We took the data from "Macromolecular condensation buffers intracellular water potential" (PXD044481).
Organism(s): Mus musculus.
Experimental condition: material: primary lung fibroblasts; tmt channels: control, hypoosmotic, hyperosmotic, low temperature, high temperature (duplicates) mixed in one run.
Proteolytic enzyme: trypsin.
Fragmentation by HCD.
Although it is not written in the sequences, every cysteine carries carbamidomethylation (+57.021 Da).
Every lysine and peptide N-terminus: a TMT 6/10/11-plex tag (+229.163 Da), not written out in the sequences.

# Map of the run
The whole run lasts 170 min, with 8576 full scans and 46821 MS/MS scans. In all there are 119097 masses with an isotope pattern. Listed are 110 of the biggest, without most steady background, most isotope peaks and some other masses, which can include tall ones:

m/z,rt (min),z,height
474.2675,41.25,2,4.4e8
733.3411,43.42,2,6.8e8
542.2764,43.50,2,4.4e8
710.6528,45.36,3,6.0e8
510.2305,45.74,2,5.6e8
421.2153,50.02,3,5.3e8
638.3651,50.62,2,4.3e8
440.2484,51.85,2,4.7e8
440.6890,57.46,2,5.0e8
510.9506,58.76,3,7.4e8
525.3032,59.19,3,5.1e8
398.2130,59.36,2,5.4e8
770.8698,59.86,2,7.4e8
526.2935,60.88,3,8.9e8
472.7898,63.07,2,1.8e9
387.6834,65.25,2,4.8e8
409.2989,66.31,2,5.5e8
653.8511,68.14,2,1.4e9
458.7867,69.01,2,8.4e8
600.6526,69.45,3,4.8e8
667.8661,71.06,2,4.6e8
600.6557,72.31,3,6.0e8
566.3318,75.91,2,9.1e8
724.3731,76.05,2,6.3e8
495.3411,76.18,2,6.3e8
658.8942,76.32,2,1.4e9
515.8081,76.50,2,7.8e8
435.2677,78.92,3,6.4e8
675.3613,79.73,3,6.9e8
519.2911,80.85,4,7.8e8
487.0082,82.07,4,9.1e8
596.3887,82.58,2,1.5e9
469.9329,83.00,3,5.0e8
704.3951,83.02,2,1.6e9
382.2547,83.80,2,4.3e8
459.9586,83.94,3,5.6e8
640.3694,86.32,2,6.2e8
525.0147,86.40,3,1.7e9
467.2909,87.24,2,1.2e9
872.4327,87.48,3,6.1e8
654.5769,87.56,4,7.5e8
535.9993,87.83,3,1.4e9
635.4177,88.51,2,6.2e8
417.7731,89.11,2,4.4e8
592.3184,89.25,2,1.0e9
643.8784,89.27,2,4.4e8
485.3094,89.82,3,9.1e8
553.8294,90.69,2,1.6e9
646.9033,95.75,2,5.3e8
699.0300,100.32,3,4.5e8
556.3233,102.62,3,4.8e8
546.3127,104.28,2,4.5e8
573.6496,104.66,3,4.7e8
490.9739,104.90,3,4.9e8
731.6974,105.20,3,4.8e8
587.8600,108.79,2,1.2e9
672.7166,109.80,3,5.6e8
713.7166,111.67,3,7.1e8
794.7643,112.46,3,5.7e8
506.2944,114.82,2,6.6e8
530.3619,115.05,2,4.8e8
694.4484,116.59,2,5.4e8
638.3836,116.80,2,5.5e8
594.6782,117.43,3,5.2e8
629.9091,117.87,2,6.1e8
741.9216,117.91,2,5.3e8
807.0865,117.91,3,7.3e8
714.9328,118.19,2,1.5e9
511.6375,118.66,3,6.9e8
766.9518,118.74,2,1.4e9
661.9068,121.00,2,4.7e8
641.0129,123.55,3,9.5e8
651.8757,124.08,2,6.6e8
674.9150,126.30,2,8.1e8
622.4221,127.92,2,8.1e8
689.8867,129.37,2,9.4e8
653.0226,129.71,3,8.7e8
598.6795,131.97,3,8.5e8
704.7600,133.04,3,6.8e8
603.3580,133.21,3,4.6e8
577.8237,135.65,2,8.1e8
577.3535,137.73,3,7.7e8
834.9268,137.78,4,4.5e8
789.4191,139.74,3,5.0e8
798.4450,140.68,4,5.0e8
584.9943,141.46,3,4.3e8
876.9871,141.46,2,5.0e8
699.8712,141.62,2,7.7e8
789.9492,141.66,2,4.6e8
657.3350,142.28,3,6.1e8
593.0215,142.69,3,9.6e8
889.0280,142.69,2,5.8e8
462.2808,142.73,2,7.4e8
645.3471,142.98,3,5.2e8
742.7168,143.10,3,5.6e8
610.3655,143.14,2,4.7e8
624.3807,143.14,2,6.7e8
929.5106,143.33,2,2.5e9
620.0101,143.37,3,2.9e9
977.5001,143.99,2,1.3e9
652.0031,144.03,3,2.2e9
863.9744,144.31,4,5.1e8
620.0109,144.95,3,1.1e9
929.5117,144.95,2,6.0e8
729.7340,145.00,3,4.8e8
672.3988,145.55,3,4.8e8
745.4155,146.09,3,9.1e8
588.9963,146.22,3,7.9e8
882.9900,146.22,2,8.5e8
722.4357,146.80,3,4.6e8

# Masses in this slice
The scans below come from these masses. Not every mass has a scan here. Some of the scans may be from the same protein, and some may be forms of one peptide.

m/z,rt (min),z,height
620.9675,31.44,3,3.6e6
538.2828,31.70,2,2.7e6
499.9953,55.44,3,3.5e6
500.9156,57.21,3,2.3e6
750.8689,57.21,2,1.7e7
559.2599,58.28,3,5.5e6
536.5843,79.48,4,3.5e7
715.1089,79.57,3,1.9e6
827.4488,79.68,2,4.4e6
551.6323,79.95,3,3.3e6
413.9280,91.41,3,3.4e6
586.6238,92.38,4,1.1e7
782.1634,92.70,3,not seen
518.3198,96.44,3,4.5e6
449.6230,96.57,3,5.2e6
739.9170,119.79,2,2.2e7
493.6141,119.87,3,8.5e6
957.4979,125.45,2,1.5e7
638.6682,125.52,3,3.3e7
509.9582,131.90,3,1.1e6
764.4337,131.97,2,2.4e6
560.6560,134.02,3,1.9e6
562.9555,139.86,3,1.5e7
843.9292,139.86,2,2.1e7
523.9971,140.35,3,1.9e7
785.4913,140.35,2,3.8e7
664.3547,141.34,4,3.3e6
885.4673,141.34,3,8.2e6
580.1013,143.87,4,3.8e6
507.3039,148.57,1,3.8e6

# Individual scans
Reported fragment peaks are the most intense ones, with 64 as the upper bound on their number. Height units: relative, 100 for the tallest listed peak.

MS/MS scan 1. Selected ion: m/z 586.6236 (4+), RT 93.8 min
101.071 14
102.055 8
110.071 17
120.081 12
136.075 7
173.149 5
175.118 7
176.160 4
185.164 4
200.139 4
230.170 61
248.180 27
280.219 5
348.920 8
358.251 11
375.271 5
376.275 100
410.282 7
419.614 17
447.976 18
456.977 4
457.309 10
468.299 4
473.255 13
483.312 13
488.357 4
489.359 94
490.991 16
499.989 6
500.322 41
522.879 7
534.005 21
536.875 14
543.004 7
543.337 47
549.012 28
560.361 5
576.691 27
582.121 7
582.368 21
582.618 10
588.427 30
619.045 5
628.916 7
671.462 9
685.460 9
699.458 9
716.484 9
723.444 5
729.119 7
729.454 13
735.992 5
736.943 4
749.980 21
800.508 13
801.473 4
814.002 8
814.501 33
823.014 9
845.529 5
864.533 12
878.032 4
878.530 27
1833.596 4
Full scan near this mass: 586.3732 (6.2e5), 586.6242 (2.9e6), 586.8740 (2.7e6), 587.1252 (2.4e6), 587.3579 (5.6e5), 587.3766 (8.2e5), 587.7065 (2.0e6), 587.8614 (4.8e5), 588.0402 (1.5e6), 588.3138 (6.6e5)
Suggested sequence: KQKPSLEEQVIK - 0.99
Source protein: Kinectin (Ktn1, Q61595)
Assigned peaks:
m/z 376.275: y1
m/z 489.359: y2
m/z 230.170: whole tag
m/z 543.337: b8^3+
m/z 500.322: b7^3+
m/z 814.501: b8^2+
m/z 588.427: y3
m/z 878.530: b9^2+
m/z 749.980: b7^2+
m/z 582.368: parent-NH3^4+
m/z 419.614: b5^3+
m/z 536.875: b3^2+
m/z 101.071: imm(Q)
m/z 457.309: b6^3+
m/z 582.618: parent-NH3^4+ 13C
m/z 685.460: b6^2+
m/z 716.484: y4
m/z 699.458: y4-NH3
m/z 102.055: imm(E)
m/z 628.916: b5^2+
m/z 582.121: parent-H2O^4+
m/z 619.045: b10^3+
m/z 845.529: y5

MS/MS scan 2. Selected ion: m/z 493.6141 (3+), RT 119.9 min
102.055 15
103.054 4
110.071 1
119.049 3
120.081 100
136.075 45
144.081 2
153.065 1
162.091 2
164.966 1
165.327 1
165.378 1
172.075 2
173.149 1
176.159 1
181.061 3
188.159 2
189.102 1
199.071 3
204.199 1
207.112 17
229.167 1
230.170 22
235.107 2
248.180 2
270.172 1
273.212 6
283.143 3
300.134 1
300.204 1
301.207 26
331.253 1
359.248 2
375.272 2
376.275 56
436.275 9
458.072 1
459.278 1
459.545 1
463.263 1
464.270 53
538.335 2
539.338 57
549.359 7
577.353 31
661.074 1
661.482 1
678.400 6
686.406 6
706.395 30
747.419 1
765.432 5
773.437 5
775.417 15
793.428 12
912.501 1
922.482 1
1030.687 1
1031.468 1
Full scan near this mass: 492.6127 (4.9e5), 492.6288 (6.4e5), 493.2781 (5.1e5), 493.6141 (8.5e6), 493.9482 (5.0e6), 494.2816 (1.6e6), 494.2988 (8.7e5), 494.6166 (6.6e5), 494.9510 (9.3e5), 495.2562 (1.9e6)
Suggested sequence: AYLESFYK - 0.99
Source protein: V-type proton ATPase subunit d 1 (Atp6v0d1, P51863)
Assigned peaks:
m/z 120.081: imm(F)
m/z 539.338: y2
m/z 376.275: y1
m/z 464.270: b2
m/z 136.075: imm(Y)
m/z 577.353: b3
m/z 706.395: b4
m/z 301.207: b1
m/z 230.170: whole tag
m/z 207.112: SF-CO internal
m/z 102.055: imm(E)
m/z 775.417: b5-H2O
m/z 793.428: b5
m/z 436.275: a2
m/z 549.359: a3
m/z 678.400: a4
m/z 686.406: y3
m/z 273.212: a1
m/z 773.437: y4
m/z 765.432: a5
m/z 235.107: SF internal
m/z 359.248: y1-NH3
m/z 270.172: y2^2+
m/z 922.482: b6-H2O

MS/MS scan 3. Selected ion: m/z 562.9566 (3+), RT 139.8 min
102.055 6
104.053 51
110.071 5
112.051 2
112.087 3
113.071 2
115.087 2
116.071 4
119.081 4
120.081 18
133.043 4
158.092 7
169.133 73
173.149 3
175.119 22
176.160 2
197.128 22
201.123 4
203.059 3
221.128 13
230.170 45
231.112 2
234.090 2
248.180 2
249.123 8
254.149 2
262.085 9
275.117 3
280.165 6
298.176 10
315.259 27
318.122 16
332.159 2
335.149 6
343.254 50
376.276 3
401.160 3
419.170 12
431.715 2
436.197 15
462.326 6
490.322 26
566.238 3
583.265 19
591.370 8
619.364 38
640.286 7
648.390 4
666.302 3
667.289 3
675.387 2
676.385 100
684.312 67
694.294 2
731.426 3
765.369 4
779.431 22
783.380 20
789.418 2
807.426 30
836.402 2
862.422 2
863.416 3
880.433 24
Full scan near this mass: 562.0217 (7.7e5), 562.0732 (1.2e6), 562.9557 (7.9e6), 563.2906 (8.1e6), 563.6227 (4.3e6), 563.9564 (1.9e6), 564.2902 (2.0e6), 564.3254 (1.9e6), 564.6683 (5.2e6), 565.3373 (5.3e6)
Suggested sequence: IFEGMPVTFTCR - 0.99
Source protein: Palladin (Palld, Q9ET54)
Assigned peaks:
m/z 676.385: b4
m/z 169.133: PV-CO internal
m/z 684.312: y5
m/z 104.053: imm(M)
m/z 343.254: b1
m/z 230.170: whole tag
m/z 619.364: b3
m/z 807.426: b5
m/z 315.259: a1
m/z 490.322: b2
m/z 880.433: y7
m/z 175.119: y1
m/z 779.431: a5
m/z 197.128: PV internal
m/z 783.380: y6
m/z 583.265: y4
m/z 120.081: imm(F)
m/z 318.122: y2-NH3
m/z 436.197: y3
m/z 221.128: TF-CO internal
m/z 419.170: y3-NH3
m/z 298.176: PVT internal
m/z 262.085: TC internal
m/z 249.123: TF internal
m/z 591.370: a3
m/z 158.092: y1-NH3
m/z 102.055: imm(E)
m/z 335.149: y2
m/z 280.165: PVT-H2O internal
m/z 462.326: a2
m/z 201.123: VT internal
m/z 133.043: imm(C(cam))
m/z 648.390: a4
m/z 765.369: y6-H2O
m/z 112.087: imm(R-NH3)
m/z 666.302: y5-H2O
m/z 667.289: y5-NH3
m/z 566.238: y4-NH3
m/z 862.422: y7-H2O
m/z 789.418: b5-H2O
m/z 431.715: y7-H2O^2+
m/z 234.090: TC-CO internal
m/z 231.112: TF-H2O internal

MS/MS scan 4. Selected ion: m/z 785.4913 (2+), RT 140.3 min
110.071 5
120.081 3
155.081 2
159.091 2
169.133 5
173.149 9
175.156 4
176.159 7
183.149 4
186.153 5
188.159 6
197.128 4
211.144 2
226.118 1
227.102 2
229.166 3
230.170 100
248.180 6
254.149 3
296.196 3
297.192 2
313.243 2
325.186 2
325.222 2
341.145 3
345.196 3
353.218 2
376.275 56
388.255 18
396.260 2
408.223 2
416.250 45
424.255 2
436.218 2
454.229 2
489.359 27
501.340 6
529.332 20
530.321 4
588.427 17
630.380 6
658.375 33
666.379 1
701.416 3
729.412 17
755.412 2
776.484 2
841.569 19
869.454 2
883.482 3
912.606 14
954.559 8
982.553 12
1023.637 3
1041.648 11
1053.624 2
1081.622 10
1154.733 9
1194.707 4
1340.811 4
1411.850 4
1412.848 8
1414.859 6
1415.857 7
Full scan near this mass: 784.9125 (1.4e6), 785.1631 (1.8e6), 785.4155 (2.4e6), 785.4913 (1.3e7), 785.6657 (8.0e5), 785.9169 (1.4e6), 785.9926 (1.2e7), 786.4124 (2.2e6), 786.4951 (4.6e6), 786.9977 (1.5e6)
Suggested sequence: WIEAGPVVLK - 0.99
Source protein: Inactive tyrosine-protein kinase 7 (Ptk7, Q8BKG3)
Assigned peaks:
m/z 230.170: whole tag
m/z 376.275: y1
m/z 416.250: b1
m/z 658.375: b3
m/z 489.359: y2
m/z 529.332: b2
m/z 841.569: y6
m/z 388.255: a1
m/z 588.427: y3
m/z 729.412: b4
m/z 912.606: y7
m/z 982.553: b7
m/z 1041.648: y8
m/z 1081.622: b8
m/z 1154.733: y9
m/z 954.559: a7
m/z 501.340: a2
m/z 630.380: a3
m/z 169.133: PV-CO internal
m/z 1194.707: b9
m/z 197.128: PV internal
m/z 701.416: a4
m/z 254.149: GPV internal
m/z 1023.637: y8-H2O
m/z 296.196: PVV internal
m/z 883.482: b6
m/z 325.186: AGPV internal
m/z 1053.624: a8
m/z 155.081: GP internal
m/z 353.218: GPVV internal
m/z 159.091: imm(W)
m/z 776.484: parent-H2O^2+
m/z 226.118: AGP internal

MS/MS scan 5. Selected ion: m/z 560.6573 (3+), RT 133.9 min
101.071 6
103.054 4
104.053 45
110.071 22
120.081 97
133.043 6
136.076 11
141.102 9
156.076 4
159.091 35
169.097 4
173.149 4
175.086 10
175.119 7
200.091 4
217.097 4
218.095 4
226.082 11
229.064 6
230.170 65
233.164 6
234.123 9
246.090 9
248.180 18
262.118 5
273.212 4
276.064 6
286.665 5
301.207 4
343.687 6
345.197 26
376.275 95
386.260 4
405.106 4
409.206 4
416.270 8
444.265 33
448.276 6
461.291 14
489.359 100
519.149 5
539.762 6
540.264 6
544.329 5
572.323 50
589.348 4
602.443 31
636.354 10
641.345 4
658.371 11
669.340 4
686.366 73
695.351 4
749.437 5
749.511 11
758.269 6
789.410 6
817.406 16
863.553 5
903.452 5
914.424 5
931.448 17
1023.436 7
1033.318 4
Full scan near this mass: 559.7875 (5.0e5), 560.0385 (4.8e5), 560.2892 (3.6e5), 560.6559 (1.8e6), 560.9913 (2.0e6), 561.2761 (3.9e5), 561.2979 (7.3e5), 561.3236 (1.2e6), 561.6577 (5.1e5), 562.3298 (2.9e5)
Suggested sequence: DVQNMNFLLK - 0.99
Source protein: Kinectin (Ktn1, Q61595)
Assigned peaks:
m/z 489.359: y2
m/z 120.081: imm(F)
m/z 376.275: y1
m/z 686.366: b4
m/z 230.170: whole tag
m/z 572.323: b3
m/z 104.053: imm(M)
m/z 444.265: b2
m/z 602.443: y3
m/z 345.197: b1
m/z 931.448: b6
m/z 817.406: b5
m/z 658.371: a4
m/z 749.511: y4
m/z 246.090: NM internal
m/z 234.123: NF-CO internal
m/z 416.270: a2
m/z 789.410: a5
m/z 101.071: imm(Q)
m/z 262.118: NF internal
m/z 914.424: b6-NH3
m/z 903.452: a6
m/z 863.553: y5
m/z 544.329: a3
m/z 218.095: NM-CO internal
m/z 669.340: b4-NH3

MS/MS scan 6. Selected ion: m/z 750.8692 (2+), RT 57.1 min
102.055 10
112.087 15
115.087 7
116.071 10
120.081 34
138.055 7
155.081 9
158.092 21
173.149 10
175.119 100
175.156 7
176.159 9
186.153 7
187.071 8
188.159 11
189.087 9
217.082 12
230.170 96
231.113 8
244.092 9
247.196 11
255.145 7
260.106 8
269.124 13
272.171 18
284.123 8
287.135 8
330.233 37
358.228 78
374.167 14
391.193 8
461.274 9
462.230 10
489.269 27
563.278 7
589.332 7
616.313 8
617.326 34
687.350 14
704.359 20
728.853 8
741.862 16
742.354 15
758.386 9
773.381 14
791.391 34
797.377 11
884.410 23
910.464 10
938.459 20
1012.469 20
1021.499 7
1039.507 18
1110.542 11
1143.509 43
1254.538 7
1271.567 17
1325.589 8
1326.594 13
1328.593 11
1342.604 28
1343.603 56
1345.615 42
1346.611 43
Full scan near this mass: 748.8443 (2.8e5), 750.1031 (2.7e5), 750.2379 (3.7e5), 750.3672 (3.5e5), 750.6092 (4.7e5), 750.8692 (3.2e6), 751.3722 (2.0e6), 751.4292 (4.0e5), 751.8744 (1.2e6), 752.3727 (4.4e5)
Suggested sequence: QMQSSFTASER - 0.99
Source protein: Kinectin (Ktn1, Q61595)
Assigned peaks:
m/z 175.119: y1
m/z 230.170: whole tag
m/z 358.228: b1
m/z 1143.509: y10
m/z 330.233: a1
m/z 617.326: b3
m/z 120.081: imm(F)
m/z 791.391: b5
m/z 489.269: b2
m/z 884.410: y8
m/z 158.092: y1-NH3
m/z 938.459: b6
m/z 1012.469: y9
m/z 704.359: b4
m/z 1039.507: b7
m/z 741.862: parent-H2O^2+
m/z 112.087: imm(R-NH3)
m/z 742.354: parent-NH3^2+
m/z 773.381: b5-H2O
m/z 374.167: y3-NH3
m/z 217.082: SE internal
m/z 797.377: y7
m/z 1110.542: b8
m/z 102.055: imm(E)
m/z 462.230: y4
m/z 910.464: a6
m/z 189.087: SE-CO internal
m/z 461.274: a2
m/z 391.193: y3
m/z 287.135: y2-NH3
m/z 260.106: MQ internal
m/z 1021.499: b7-H2O
m/z 589.332: a3
m/z 563.278: y5

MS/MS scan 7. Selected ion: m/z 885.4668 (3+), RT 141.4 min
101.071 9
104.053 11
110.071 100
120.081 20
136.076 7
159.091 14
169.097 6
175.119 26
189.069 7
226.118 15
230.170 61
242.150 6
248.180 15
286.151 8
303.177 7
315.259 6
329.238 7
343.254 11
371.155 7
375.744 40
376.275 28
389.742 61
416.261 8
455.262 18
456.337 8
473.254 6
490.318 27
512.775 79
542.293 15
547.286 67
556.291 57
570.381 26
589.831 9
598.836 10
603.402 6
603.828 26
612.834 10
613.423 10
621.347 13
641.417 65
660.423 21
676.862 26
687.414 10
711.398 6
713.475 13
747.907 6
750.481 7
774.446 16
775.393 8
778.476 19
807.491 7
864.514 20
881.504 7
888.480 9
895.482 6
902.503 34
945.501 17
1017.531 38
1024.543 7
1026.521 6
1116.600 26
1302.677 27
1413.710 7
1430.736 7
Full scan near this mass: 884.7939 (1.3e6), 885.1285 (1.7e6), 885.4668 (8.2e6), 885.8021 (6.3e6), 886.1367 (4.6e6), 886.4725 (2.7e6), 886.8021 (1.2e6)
Suggested sequence: ILNAHMDSLQWVDQSSALLQR - 0.99
Source protein: Nuclear pore glycoprotein p62 (Nup62, Q63850)
Assigned peaks:
m/z 110.071: imm(H)
m/z 512.775: b7^2+
m/z 547.286: b8-H2O^2+
m/z 641.417: b4
m/z 389.742: b5^2+
m/z 230.170: whole tag
m/z 556.291: b8^2+
m/z 1017.531: y9
m/z 902.503: y8
m/z 1302.677: y11
m/z 1116.600: y10
m/z 570.381: b3
m/z 603.828: b9-H2O^2+
m/z 175.119: y1
m/z 676.862: b10^2+
m/z 778.476: b5
m/z 455.262: b6^2+
m/z 774.446: y7
m/z 159.091: imm(W)
m/z 343.254: b1
m/z 104.053: imm(M)
m/z 687.414: y6
m/z 613.423: a4
m/z 612.834: b9^2+
m/z 101.071: imm(Q)
m/z 286.151: y2-NH3
m/z 456.337: b2
m/z 416.261: y3
m/z 1024.543: b7
m/z 303.177: y2
m/z 1413.710: y12-NH3
m/z 1430.736: y12
m/z 750.481: a5
m/z 242.150: LQ internal
m/z 315.259: a1

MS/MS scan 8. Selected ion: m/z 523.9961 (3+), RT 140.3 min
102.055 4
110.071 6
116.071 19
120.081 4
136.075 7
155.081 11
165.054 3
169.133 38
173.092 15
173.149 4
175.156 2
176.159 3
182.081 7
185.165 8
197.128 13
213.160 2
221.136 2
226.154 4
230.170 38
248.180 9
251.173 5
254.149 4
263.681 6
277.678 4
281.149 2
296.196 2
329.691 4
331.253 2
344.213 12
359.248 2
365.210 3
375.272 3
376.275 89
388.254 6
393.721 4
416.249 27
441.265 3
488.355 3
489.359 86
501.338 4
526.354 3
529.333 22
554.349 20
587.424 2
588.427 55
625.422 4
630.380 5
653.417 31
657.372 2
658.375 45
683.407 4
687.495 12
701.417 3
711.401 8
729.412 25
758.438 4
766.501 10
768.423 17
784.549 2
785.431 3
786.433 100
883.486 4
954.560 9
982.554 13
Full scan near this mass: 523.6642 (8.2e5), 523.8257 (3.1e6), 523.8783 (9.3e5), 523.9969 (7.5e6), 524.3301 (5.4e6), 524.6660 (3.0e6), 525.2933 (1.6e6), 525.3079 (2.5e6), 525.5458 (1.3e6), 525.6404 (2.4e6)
The same neutral mass as scan 4, in a different charge state and at about the same time. Recurring here: scan 4's b2, b3, b4, b6, b7, y1, y2 and y3.
Suggested sequence: WIEAGPVVLK - 0.99
Source protein: Inactive tyrosine-protein kinase 7 (Ptk7, Q8BKG3)
Assigned peaks:
m/z 786.433: b5
m/z 376.275: y1
m/z 489.359: y2
m/z 588.427: y3
m/z 658.375: b3
m/z 230.170: whole tag
m/z 169.133: PV-CO internal
m/z 416.249: b1
m/z 729.412: b4
m/z 529.333: b2
m/z 768.423: b5-H2O
m/z 982.554: b7
m/z 197.128: PV internal
m/z 687.495: y4
m/z 155.081: GP internal
m/z 954.560: a7
m/z 185.165: VL-CO internal
m/z 711.401: b4-H2O
m/z 388.254: a1
m/z 630.380: a3
m/z 501.338: a2
m/z 102.055: imm(E)
m/z 883.486: b6
m/z 254.149: GPV internal
m/z 758.438: a5
m/z 701.417: a4
m/z 296.196: PVV internal
m/z 784.549: y5
m/z 213.160: VL internal
m/z 359.248: y1-NH3

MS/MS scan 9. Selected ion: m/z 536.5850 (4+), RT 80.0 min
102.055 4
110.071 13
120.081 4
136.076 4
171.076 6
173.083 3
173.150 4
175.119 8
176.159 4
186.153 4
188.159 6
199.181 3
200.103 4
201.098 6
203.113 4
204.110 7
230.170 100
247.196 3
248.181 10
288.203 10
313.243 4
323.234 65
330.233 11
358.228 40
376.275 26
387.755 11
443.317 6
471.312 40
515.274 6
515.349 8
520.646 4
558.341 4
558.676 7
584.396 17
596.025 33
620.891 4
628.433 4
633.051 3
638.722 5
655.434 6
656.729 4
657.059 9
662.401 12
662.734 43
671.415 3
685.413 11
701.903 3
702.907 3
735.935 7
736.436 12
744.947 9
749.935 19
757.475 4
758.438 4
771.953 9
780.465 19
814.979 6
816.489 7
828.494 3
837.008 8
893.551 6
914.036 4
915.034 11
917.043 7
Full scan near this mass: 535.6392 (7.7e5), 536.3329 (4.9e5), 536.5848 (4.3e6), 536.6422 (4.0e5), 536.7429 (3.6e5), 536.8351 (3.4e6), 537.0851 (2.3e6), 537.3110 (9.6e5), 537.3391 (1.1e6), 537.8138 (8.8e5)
Suggested sequence: QLIAGGNKEELRK - 0.99
Source protein: Phosphopentomutase (Pgm2, Q7TSV4)
Assigned peaks:
m/z 230.170: whole tag
m/z 323.234: y3^2+
m/z 471.312: b2
m/z 358.228: b1
m/z 376.275: y1
m/z 780.465: y10^2+
m/z 749.935: b10^2+
m/z 584.396: b3
m/z 736.436: y9-NH3^2+
m/z 330.233: a1
m/z 387.755: y4^2+
m/z 685.413: b9^2+
m/z 744.947: y9^2+
m/z 771.953: y10-NH3^2+
m/z 837.008: y11^2+
m/z 515.349: y2-NH3
m/z 735.935: y9-H2O^2+
m/z 558.676: y11^3+ 13C
m/z 893.551: y12^2+
m/z 443.317: a2
m/z 655.434: b4
m/z 628.433: y3-NH3
m/z 102.055: imm(E)
m/z 558.341: y11^3+
m/z 520.646: y10^3+
m/z 620.891: b8^2+
m/z 757.475: y4-NH3
m/z 828.494: y11-NH3^2+

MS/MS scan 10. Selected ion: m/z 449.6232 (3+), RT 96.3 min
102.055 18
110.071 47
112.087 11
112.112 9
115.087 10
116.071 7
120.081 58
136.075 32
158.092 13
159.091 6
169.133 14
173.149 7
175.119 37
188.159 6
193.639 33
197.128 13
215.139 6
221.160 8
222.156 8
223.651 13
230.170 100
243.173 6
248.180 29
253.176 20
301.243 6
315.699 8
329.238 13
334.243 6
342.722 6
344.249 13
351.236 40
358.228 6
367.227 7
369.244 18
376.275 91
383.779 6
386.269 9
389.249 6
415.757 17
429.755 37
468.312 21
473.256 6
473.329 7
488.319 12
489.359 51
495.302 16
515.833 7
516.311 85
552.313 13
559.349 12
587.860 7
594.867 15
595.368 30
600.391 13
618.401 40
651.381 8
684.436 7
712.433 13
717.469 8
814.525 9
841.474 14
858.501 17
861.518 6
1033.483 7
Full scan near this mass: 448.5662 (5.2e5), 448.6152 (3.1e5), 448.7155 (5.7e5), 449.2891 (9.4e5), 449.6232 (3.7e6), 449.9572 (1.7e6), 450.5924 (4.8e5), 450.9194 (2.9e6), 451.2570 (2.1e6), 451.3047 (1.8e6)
Suggested sequence: RFPVEIK - 0.99
Source protein: Asparagine--tRNA ligase, cytoplasmic (Nars1, Q8BP47)
Assigned peaks:
m/z 230.170: whole tag
m/z 376.275: y1
m/z 516.311: b2-NH3
m/z 120.081: imm(F)
m/z 489.359: y2
m/z 618.401: y3
m/z 429.755: b5^2+
m/z 193.639: b1^2+
m/z 102.055: imm(E)
m/z 858.501: b5
m/z 841.474: b5-NH3
m/z 600.391: y3-H2O
m/z 712.433: b4-NH3
m/z 112.087: imm(R-NH3)
m/z 814.525: y5
m/z 386.269: b1
m/z 315.699: b3^2+
m/z 717.469: y4

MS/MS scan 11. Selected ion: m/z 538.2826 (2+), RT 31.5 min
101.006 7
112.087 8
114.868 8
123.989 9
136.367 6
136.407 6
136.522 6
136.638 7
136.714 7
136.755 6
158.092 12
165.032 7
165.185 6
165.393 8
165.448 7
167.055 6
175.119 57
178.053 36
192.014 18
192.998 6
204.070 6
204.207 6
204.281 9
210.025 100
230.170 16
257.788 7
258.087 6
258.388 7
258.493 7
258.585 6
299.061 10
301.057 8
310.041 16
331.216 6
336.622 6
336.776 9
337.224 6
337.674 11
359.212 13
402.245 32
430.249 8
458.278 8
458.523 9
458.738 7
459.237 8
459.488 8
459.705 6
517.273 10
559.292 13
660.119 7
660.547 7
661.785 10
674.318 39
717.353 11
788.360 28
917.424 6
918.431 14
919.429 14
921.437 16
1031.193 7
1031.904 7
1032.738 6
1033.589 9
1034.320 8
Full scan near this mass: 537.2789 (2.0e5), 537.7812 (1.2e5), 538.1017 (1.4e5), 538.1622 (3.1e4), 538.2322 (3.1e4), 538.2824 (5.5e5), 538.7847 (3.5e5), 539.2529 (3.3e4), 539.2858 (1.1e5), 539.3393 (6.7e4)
Suggested sequence: EAEDNLR - 0.85 or EAEDNIR - 0.10
Source protein: Asparagine--tRNA ligase, cytoplasmic (Nars1, Q8BP47) (or a close relative)
Assigned peaks under the best match:
m/z 175.119: y1
m/z 674.318: b4
m/z 402.245: y3
m/z 788.360: b5
m/z 230.170: whole tag
m/z 359.212: b1
m/z 559.292: b3
m/z 158.092: y1-NH3
m/z 717.353: y6
m/z 517.273: y4
m/z 430.249: b2
m/z 112.087: imm(R-NH3)
m/z 331.216: a1

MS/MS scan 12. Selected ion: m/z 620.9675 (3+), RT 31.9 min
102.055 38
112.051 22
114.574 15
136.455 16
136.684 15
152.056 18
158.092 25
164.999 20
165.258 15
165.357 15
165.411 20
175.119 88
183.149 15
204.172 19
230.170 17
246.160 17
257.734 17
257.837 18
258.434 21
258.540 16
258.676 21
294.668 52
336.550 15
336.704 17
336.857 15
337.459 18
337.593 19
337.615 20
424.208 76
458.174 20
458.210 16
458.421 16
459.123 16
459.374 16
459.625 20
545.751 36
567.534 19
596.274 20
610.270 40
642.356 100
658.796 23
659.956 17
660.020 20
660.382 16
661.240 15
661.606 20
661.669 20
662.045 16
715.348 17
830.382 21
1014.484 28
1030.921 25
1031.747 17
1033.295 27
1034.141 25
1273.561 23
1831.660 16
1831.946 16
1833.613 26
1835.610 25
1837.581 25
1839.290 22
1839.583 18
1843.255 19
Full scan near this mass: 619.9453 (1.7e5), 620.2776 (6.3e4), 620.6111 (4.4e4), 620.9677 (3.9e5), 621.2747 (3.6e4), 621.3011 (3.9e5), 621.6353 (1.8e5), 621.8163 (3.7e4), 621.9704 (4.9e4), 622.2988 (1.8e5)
Suggested sequence: SRDSGDENEPIQER - 0.99
Source protein: Palladin (Palld, Q9ET54)
Assigned peaks:
m/z 642.356: y5
m/z 175.119: y1
m/z 424.208: b6^2+
m/z 294.668: b3^2+
m/z 610.270: b9^2+
m/z 102.055: imm(E)
m/z 545.751: b8^2+
m/z 1014.484: y8
m/z 158.092: y1-NH3
m/z 1273.561: y11
m/z 658.796: b10^2+
m/z 830.382: b6-NH3
m/z 230.170: whole tag

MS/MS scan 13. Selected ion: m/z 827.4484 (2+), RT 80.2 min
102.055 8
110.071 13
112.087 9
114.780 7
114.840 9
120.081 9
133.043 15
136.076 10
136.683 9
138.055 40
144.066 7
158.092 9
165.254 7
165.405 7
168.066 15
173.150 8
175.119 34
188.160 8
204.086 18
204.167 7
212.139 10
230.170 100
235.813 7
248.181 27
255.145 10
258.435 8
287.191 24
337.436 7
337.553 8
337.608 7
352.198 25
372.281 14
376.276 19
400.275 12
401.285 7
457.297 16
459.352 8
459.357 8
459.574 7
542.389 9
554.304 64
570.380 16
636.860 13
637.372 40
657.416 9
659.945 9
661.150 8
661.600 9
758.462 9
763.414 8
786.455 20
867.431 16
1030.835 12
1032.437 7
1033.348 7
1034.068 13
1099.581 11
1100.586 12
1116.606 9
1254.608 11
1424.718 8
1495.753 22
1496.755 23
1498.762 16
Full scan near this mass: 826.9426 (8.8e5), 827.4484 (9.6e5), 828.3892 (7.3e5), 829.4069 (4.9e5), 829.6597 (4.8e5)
Suggested sequence: GLGLSEPTDAGGPPR isolated at M+1 - 0.99
Source protein: Scavenger receptor class F member 2 (Scarf2, P59222)
Assigned peaks:
m/z 230.170: whole tag
m/z 554.304: y6
m/z 175.119: y1
m/z 352.198: y3-NH3
m/z 287.191: b1
m/z 786.455: b6
m/z 570.380: b4
m/z 457.297: b3
m/z 867.431: y9
m/z 372.281: a2
m/z 400.275: b2
m/z 1100.586: b9 13C
m/z 1099.581: b9
m/z 255.145: y2-NH3
m/z 158.092: y1-NH3
m/z 542.389: a4
m/z 657.416: b5
m/z 112.087: imm(R-NH3)
m/z 758.462: a6
m/z 102.055: imm(E)

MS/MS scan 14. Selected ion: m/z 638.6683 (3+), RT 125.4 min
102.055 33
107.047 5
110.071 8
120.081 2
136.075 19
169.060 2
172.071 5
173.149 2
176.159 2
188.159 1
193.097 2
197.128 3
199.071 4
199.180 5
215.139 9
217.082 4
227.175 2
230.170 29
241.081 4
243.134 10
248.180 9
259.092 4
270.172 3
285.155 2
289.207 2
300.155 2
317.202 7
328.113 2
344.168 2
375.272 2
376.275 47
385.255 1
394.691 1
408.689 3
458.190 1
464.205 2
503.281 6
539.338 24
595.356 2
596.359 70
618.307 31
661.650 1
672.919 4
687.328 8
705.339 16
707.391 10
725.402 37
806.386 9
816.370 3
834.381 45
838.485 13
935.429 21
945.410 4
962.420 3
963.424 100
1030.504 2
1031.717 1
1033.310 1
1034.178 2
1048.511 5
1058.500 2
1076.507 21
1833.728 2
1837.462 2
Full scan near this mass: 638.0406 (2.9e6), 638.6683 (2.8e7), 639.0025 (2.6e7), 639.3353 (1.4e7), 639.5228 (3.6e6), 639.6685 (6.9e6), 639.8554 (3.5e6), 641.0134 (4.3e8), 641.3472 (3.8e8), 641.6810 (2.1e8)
Suggested sequence: SWDSEEILEGYK - 0.99
Source protein: Asparagine--tRNA ligase, cytoplasmic (Nars1, Q8BP47)
Assigned peaks:
m/z 963.424: b6
m/z 596.359: y3
m/z 376.275: y1
m/z 834.381: b5
m/z 725.402: y4
m/z 102.055: imm(E)
m/z 618.307: b3
m/z 230.170: whole tag
m/z 539.338: y2
m/z 935.429: a6
m/z 1076.507: b7
m/z 136.075: imm(Y)
m/z 705.339: b4
m/z 838.485: y5
m/z 243.134: EI internal
m/z 707.391: y4-H2O
m/z 215.139: EI-CO internal
m/z 806.386: a5
m/z 687.328: b4-H2O
m/z 317.202: b1
m/z 503.281: b2
m/z 199.180: IL-CO internal
m/z 1048.511: a7
m/z 241.081: EE-H2O internal
m/z 199.071: SE-H2O internal
m/z 259.092: EE internal
m/z 945.410: b6-H2O
m/z 217.082: SE internal
m/z 816.370: b5-H2O
m/z 270.172: y2^2+
m/z 227.175: IL internal
m/z 300.155: LEG internal
m/z 289.207: a1
m/z 1058.500: b7-H2O

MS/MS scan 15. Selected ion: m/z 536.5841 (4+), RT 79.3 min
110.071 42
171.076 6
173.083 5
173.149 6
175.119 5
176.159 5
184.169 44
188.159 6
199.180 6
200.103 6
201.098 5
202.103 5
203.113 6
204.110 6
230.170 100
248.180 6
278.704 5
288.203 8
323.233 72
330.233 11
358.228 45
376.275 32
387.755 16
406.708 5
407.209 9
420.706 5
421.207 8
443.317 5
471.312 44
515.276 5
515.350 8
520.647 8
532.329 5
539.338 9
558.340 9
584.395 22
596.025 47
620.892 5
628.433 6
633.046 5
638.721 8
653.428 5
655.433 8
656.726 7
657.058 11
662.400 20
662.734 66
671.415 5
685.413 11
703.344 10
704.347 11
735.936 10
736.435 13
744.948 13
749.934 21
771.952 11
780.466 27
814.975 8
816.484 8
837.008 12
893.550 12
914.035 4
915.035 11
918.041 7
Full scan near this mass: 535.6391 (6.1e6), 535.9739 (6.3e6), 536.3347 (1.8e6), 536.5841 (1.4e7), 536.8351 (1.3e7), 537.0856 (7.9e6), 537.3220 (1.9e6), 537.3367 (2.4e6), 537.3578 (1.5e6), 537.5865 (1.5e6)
The same precursor as scan 9. Recurring here: scan 9's y3^2+, y4^2+, y9^2+, y10^2+, y10^3+, y11^2+, y11^3+ and y12^2+.
Suggested sequence: QLIAGGNKEELRK - 0.99
Source protein: Phosphopentomutase (Pgm2, Q7TSV4)
Assigned peaks:
m/z 230.170: whole tag
m/z 323.233: y3^2+
m/z 358.228: b1
m/z 471.312: b2
m/z 376.275: y1
m/z 780.466: y10^2+
m/z 584.395: b3
m/z 749.934: b10^2+
m/z 387.755: y4^2+
m/z 744.948: y9^2+
m/z 736.435: y9-NH3^2+
m/z 837.008: y11^2+
m/z 893.550: y12^2+
m/z 330.233: a1
m/z 685.413: b9^2+
m/z 771.952: y10-NH3^2+
m/z 735.936: y9-H2O^2+
m/z 558.340: y11^3+
m/z 515.350: y2-NH3
m/z 655.433: b4
m/z 520.647: y10^3+
m/z 628.433: y3-NH3
m/z 443.317: a2
m/z 532.329: parent-NH3^4+
m/z 620.892: b8^2+

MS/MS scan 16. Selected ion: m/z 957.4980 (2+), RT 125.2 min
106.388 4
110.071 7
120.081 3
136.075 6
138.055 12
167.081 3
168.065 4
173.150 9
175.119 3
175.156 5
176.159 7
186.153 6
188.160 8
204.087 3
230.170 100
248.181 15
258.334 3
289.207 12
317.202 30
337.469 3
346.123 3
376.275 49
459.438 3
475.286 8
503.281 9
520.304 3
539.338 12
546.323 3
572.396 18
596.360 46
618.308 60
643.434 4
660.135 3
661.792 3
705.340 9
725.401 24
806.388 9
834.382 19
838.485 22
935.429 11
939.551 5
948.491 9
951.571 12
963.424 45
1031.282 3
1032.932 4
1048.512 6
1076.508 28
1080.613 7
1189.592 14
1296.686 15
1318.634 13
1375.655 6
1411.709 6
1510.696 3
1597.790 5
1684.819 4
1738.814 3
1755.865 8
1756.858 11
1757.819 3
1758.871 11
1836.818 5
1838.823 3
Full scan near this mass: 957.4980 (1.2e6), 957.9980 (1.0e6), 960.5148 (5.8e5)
Same neutral mass as scan 14, at another charge and at about the same time. The peaks in common include that scan's b5, b6, b7, y1, y2, y3, y4 and y5.
Suggested sequence: SWDSEEILEGYK - 0.99
Source protein: Asparagine--tRNA ligase, cytoplasmic (Nars1, Q8BP47)
Assigned peaks:
m/z 230.170: whole tag
m/z 618.308: b3
m/z 376.275: y1
m/z 596.360: y3
m/z 963.424: b6
m/z 317.202: b1
m/z 1076.508: b7
m/z 725.401: y4
m/z 838.485: y5
m/z 834.382: b5
m/z 1296.686: y9
m/z 1189.592: b8
m/z 1318.634: b9
m/z 951.571: y6
m/z 289.207: a1
m/z 539.338: y2
m/z 935.429: a6
m/z 705.340: b4
m/z 948.491: parent-H2O^2+
m/z 806.388: a5
m/z 503.281: b2
m/z 475.286: a2
m/z 1080.613: y7
m/z 1048.512: a7
m/z 136.075: imm(Y)
m/z 1375.655: b10
m/z 1411.709: y10
m/z 1597.790: y11
m/z 346.123: SEE internal

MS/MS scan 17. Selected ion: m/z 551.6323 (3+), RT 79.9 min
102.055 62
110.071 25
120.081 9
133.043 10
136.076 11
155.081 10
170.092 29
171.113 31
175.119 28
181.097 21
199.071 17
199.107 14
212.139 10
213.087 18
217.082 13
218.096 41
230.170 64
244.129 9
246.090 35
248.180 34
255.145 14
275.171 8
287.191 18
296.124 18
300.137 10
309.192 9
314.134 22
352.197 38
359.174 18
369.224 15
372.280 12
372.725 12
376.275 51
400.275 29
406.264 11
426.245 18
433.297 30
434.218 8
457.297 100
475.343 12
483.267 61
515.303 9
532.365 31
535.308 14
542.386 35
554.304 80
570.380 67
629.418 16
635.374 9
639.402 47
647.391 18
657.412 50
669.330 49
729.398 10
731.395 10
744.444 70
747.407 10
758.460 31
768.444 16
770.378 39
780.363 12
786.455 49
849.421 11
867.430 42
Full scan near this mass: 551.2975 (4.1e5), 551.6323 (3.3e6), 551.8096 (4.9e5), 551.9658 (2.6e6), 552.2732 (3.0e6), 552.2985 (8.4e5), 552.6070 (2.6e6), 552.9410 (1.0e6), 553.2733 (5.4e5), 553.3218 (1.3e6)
Suggested sequence: GLGLSEPTDAGGPPR - 0.99
Source protein: Scavenger receptor class F member 2 (Scarf2, P59222)
Assigned peaks:
m/z 457.297: b3
m/z 554.304: y6
m/z 570.380: b4
m/z 230.170: whole tag
m/z 102.055: imm(E)
m/z 483.267: y5
m/z 657.412: b5
m/z 669.330: y7
m/z 786.455: b6
m/z 639.402: b5-H2O
m/z 867.430: y9
m/z 770.378: y8
m/z 352.197: y3-NH3
m/z 542.386: a4
m/z 171.113: LG internal
m/z 758.460: a6
m/z 400.275: b2
m/z 175.119: y1
m/z 314.134: SEP internal
m/z 181.097: PT-H2O internal
m/z 287.191: b1
m/z 296.124: SEP-H2O internal
m/z 426.245: y4
m/z 199.071: SE-H2O internal
m/z 768.444: b6-H2O
m/z 629.418: a5
m/z 369.224: y3
m/z 199.107: PT internal
m/z 255.145: y2-NH3
m/z 217.082: SE internal
m/z 372.280: a2
m/z 849.421: y9-H2O
m/z 155.081: GP internal
m/z 434.218: y9^2+

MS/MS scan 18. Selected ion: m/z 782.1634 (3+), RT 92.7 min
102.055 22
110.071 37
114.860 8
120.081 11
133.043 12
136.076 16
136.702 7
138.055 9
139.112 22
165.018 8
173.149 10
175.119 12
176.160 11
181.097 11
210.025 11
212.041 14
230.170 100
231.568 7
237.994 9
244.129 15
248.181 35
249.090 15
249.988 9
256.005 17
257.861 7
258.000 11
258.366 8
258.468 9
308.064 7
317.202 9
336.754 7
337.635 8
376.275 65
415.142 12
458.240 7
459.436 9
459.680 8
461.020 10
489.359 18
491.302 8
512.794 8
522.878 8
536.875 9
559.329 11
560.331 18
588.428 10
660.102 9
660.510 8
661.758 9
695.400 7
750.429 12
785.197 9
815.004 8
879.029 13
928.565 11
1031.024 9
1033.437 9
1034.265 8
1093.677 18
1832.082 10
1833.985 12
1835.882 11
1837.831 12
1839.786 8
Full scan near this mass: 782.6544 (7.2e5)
Suggested sequence: KQKPSLEEQVIK isolated at M+1 - 0.80
Source protein: Kinectin (Ktn1, Q61595), if the peptide is right
Assigned peaks:
m/z 230.170: whole tag
m/z 376.275: y1
m/z 102.055: imm(E)
m/z 489.359: y2
m/z 879.029: y11^2+
m/z 588.428: y3
m/z 536.875: b3^2+
m/z 815.004: y10^2+

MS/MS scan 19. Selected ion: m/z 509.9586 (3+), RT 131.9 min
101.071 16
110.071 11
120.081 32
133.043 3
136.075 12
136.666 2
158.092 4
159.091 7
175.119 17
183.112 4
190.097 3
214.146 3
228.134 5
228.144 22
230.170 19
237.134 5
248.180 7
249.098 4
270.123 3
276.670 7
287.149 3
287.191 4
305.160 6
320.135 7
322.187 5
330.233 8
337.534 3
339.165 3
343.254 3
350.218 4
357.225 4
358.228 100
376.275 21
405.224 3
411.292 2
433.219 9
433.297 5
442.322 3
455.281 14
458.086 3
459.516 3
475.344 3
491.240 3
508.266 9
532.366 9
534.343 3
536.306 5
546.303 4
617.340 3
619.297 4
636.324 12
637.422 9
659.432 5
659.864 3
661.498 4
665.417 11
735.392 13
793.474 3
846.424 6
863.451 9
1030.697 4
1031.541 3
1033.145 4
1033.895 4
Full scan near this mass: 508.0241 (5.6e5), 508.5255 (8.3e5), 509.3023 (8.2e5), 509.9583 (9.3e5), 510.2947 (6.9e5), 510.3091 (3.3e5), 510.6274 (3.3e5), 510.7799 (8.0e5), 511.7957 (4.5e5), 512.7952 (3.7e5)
Suggested sequence: GAPPLQVQWFR - 0.99
Source protein: Palladin (Palld, Q9ET54)
Assigned peaks:
m/z 358.228: b2
m/z 120.081: imm(F)
m/z 230.170: whole tag
m/z 175.119: y1
m/z 101.071: imm(Q)
m/z 455.281: b3
m/z 735.392: y5
m/z 636.324: y4
m/z 665.417: b5
m/z 508.266: y3
m/z 637.422: a5
m/z 863.451: y6
m/z 330.233: a2
m/z 159.091: imm(W)
m/z 305.160: y2-NH3
m/z 846.424: y6-NH3
m/z 322.187: y2
m/z 228.134: QV internal
m/z 287.191: b1
m/z 619.297: y4-NH3
m/z 158.092: y1-NH3
m/z 793.474: b6
m/z 491.240: y3-NH3

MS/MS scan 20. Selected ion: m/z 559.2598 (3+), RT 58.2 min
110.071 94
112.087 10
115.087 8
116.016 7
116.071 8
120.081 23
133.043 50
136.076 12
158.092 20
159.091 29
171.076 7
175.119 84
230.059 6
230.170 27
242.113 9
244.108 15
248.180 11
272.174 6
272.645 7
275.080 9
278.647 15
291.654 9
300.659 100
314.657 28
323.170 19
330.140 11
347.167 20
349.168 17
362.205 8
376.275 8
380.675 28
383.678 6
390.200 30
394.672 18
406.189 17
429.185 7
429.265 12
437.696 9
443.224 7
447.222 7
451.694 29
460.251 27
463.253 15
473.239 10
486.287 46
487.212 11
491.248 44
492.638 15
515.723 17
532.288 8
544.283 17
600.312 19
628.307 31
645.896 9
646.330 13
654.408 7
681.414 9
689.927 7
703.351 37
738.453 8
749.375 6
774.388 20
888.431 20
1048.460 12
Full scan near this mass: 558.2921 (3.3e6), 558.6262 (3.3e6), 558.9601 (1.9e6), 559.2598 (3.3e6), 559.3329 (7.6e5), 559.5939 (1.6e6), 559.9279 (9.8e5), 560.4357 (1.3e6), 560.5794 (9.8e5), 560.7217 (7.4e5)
Suggested sequence: CTHCNAGWIGDR - 0.99
Source protein: Scavenger receptor class F member 2 (Scarf2, P59222)
Assigned peaks:
m/z 110.071: imm(H)
m/z 175.119: y1
m/z 133.043: imm(C(cam))
m/z 491.248: b2
m/z 703.351: y6
m/z 628.307: b3
m/z 390.200: b1
m/z 451.694: b5^2+
m/z 159.091: imm(W)
m/z 314.657: b3^2+
m/z 230.170: whole tag
m/z 460.251: y4
m/z 774.388: y7
m/z 347.167: y3
m/z 158.092: y1-NH3
m/z 888.431: y8
m/z 600.312: a3
m/z 394.672: b4^2+
m/z 515.723: b7^2+
m/z 244.108: GW internal
m/z 463.253: a2
m/z 646.330: y5
m/z 1048.460: y9
m/z 330.140: y3-NH3
m/z 487.212: b6^2+
m/z 112.087: imm(R-NH3)
m/z 473.239: b2-H2O
m/z 275.080: CN internal
m/z 362.205: a1
m/z 443.224: y4-NH3
m/z 429.185: NAGW internal

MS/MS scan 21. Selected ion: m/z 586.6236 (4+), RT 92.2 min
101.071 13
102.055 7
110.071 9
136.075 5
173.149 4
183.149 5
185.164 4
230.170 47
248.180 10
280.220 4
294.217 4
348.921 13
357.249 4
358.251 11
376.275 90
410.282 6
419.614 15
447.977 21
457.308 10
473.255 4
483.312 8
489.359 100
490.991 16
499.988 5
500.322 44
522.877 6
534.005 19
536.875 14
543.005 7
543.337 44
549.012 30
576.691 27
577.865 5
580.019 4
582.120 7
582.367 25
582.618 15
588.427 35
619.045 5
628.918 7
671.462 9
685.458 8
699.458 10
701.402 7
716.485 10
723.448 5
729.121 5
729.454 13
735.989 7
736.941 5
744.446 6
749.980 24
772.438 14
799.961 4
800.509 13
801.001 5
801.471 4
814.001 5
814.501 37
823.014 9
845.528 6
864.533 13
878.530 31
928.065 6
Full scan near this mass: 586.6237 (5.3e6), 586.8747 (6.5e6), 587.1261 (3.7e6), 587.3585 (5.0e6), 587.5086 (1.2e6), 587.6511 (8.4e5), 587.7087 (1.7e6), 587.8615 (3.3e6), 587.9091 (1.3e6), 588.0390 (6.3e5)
The same precursor as scan 1, but 2 min earlier. The peaks in common include scan 1's b8^3+, b9^2+, b10^3+, y1, y2, y3, y4 and y5.
Suggested sequence: KQKPSLEEQVIK - 0.99
Source protein: Kinectin (Ktn1, Q61595)
Assigned peaks:
m/z 489.359: y2
m/z 376.275: y1
m/z 230.170: whole tag
m/z 500.322: b7^3+
m/z 543.337: b8^3+
m/z 814.501: b8^2+
m/z 588.427: y3
m/z 878.530: b9^2+
m/z 582.367: parent-NH3^4+
m/z 749.980: b7^2+
m/z 419.614: b5^3+
m/z 582.618: parent-NH3^4+ 13C
m/z 536.875: b3^2+
m/z 101.071: imm(Q)
m/z 457.308: b6^3+
m/z 699.458: y4-NH3
m/z 716.485: y4
m/z 685.458: b6^2+
m/z 582.120: parent-H2O^4+
m/z 102.055: imm(E)
m/z 628.918: b5^2+
m/z 845.528: y5
m/z 928.065: b10^2+
m/z 619.045: b10^3+
m/z 294.217: b1^2+

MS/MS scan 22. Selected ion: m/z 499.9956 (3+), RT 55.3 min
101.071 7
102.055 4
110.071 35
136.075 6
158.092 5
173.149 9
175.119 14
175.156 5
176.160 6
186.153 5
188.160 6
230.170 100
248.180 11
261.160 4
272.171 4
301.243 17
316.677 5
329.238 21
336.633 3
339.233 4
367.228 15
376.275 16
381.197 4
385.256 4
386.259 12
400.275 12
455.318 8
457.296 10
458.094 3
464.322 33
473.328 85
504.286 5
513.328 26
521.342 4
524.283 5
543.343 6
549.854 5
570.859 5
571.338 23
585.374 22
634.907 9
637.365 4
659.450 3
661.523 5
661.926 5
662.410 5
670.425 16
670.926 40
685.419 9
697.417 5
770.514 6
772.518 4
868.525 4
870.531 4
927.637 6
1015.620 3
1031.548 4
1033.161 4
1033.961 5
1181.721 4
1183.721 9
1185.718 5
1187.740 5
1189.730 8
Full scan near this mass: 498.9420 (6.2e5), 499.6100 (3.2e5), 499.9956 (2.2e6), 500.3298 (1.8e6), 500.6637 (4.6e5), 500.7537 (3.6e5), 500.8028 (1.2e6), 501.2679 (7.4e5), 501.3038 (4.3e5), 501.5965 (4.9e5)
Suggested sequence: VAGNPKPK - 0.99
Source protein: Palladin (Palld, Q9ET54)
Assigned peaks:
m/z 230.170: whole tag
m/z 473.328: y2
m/z 464.322: y4^2+
m/z 513.328: b6^2+
m/z 571.338: b4
m/z 585.374: y7^2+
m/z 329.238: b1
m/z 301.243: a1
m/z 376.275: y1
m/z 400.275: b2
m/z 457.296: b3
m/z 455.318: y2-H2O
m/z 927.637: y4
m/z 543.343: a4
m/z 549.854: y6^2+
m/z 521.342: y5^2+

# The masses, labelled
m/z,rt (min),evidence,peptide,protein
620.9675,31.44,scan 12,SRDSGDENEPIQER,Palld
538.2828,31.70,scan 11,EAEDNLR,Nars1 (or a close relative)
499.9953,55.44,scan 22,VAGNPKPK,Palld
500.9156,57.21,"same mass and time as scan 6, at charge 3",QMQSSFTASER,Ktn1
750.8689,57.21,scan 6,QMQSSFTASER,Ktn1
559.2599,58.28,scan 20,CTHCNAGWIGDR,Scarf2
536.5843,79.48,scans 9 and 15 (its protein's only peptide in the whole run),QLIAGGNKEELRK,Pgm2 (rests on one peptide)
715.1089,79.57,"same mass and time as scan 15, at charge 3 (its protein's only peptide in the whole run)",QLIAGGNKEELRK,Pgm2 (rests on one peptide)
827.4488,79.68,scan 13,GLGLSEPTDAGGPPR isolated at M+1,Scarf2
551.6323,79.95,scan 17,GLGLSEPTDAGGPPR,Scarf2
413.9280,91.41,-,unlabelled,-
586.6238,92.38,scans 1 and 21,KQKPSLEEQVIK,Ktn1
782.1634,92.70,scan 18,KQKPSLEEQVIK isolated at M+1 (uncertain),"Ktn1, if the peptide is right"
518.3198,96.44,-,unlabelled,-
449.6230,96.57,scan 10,RFPVEIK,Nars1
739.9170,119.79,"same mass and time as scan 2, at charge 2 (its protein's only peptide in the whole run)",AYLESFYK,Atp6v0d1 (rests on one peptide)
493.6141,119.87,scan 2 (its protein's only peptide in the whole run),AYLESFYK,Atp6v0d1 (rests on one peptide)
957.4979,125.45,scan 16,SWDSEEILEGYK,Nars1
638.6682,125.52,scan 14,SWDSEEILEGYK,Nars1
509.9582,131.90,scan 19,GAPPLQVQWFR,Palld
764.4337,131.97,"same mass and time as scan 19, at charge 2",GAPPLQVQWFR,Palld
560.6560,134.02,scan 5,DVQNMNFLLK,Ktn1
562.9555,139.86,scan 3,IFEGMPVTFTCR,Palld
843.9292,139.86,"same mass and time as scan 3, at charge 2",IFEGMPVTFTCR,Palld
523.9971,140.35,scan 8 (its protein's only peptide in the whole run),WIEAGPVVLK,Ptk7 (rests on one peptide)
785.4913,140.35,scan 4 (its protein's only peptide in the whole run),WIEAGPVVLK,Ptk7 (rests on one peptide)
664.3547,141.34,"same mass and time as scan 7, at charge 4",ILNAHMDSLQWVDQSSALLQR,Nup62
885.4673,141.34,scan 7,ILNAHMDSLQWVDQSSALLQR,Nup62
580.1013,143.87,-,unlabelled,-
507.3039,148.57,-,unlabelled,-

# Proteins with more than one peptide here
- Scans 1, 5, 6 and 21: 3 peptides of Kinectin (Ktn1, Q61595). These scans cover residues 120-131, 642-651 and 1153-1163 of its 1327 residues. Scan 18 may belong here too.
- Scans 3, 12, 19 and 22: 4 peptides of Palladin (Palld, Q9ET54). These scans cover residues 473-483, 1037-1056 and 1143-1156 of its 1408 residues.
- Scans 10, 11, 14 and 16: 3 peptides of Asparagine--tRNA ligase, cytoplasmic (Nars1, Q8BP47). These scans cover residues 95-101, 450-456 and 490-501 of its 559 residues. 1 of the peptides could also come from a close relative.
- Scans 13, 17 and 20: 2 peptides of Scavenger receptor class F member 2 (Scarf2, P59222). These scans cover residues 339-350 and 722-736 of its 833 residues.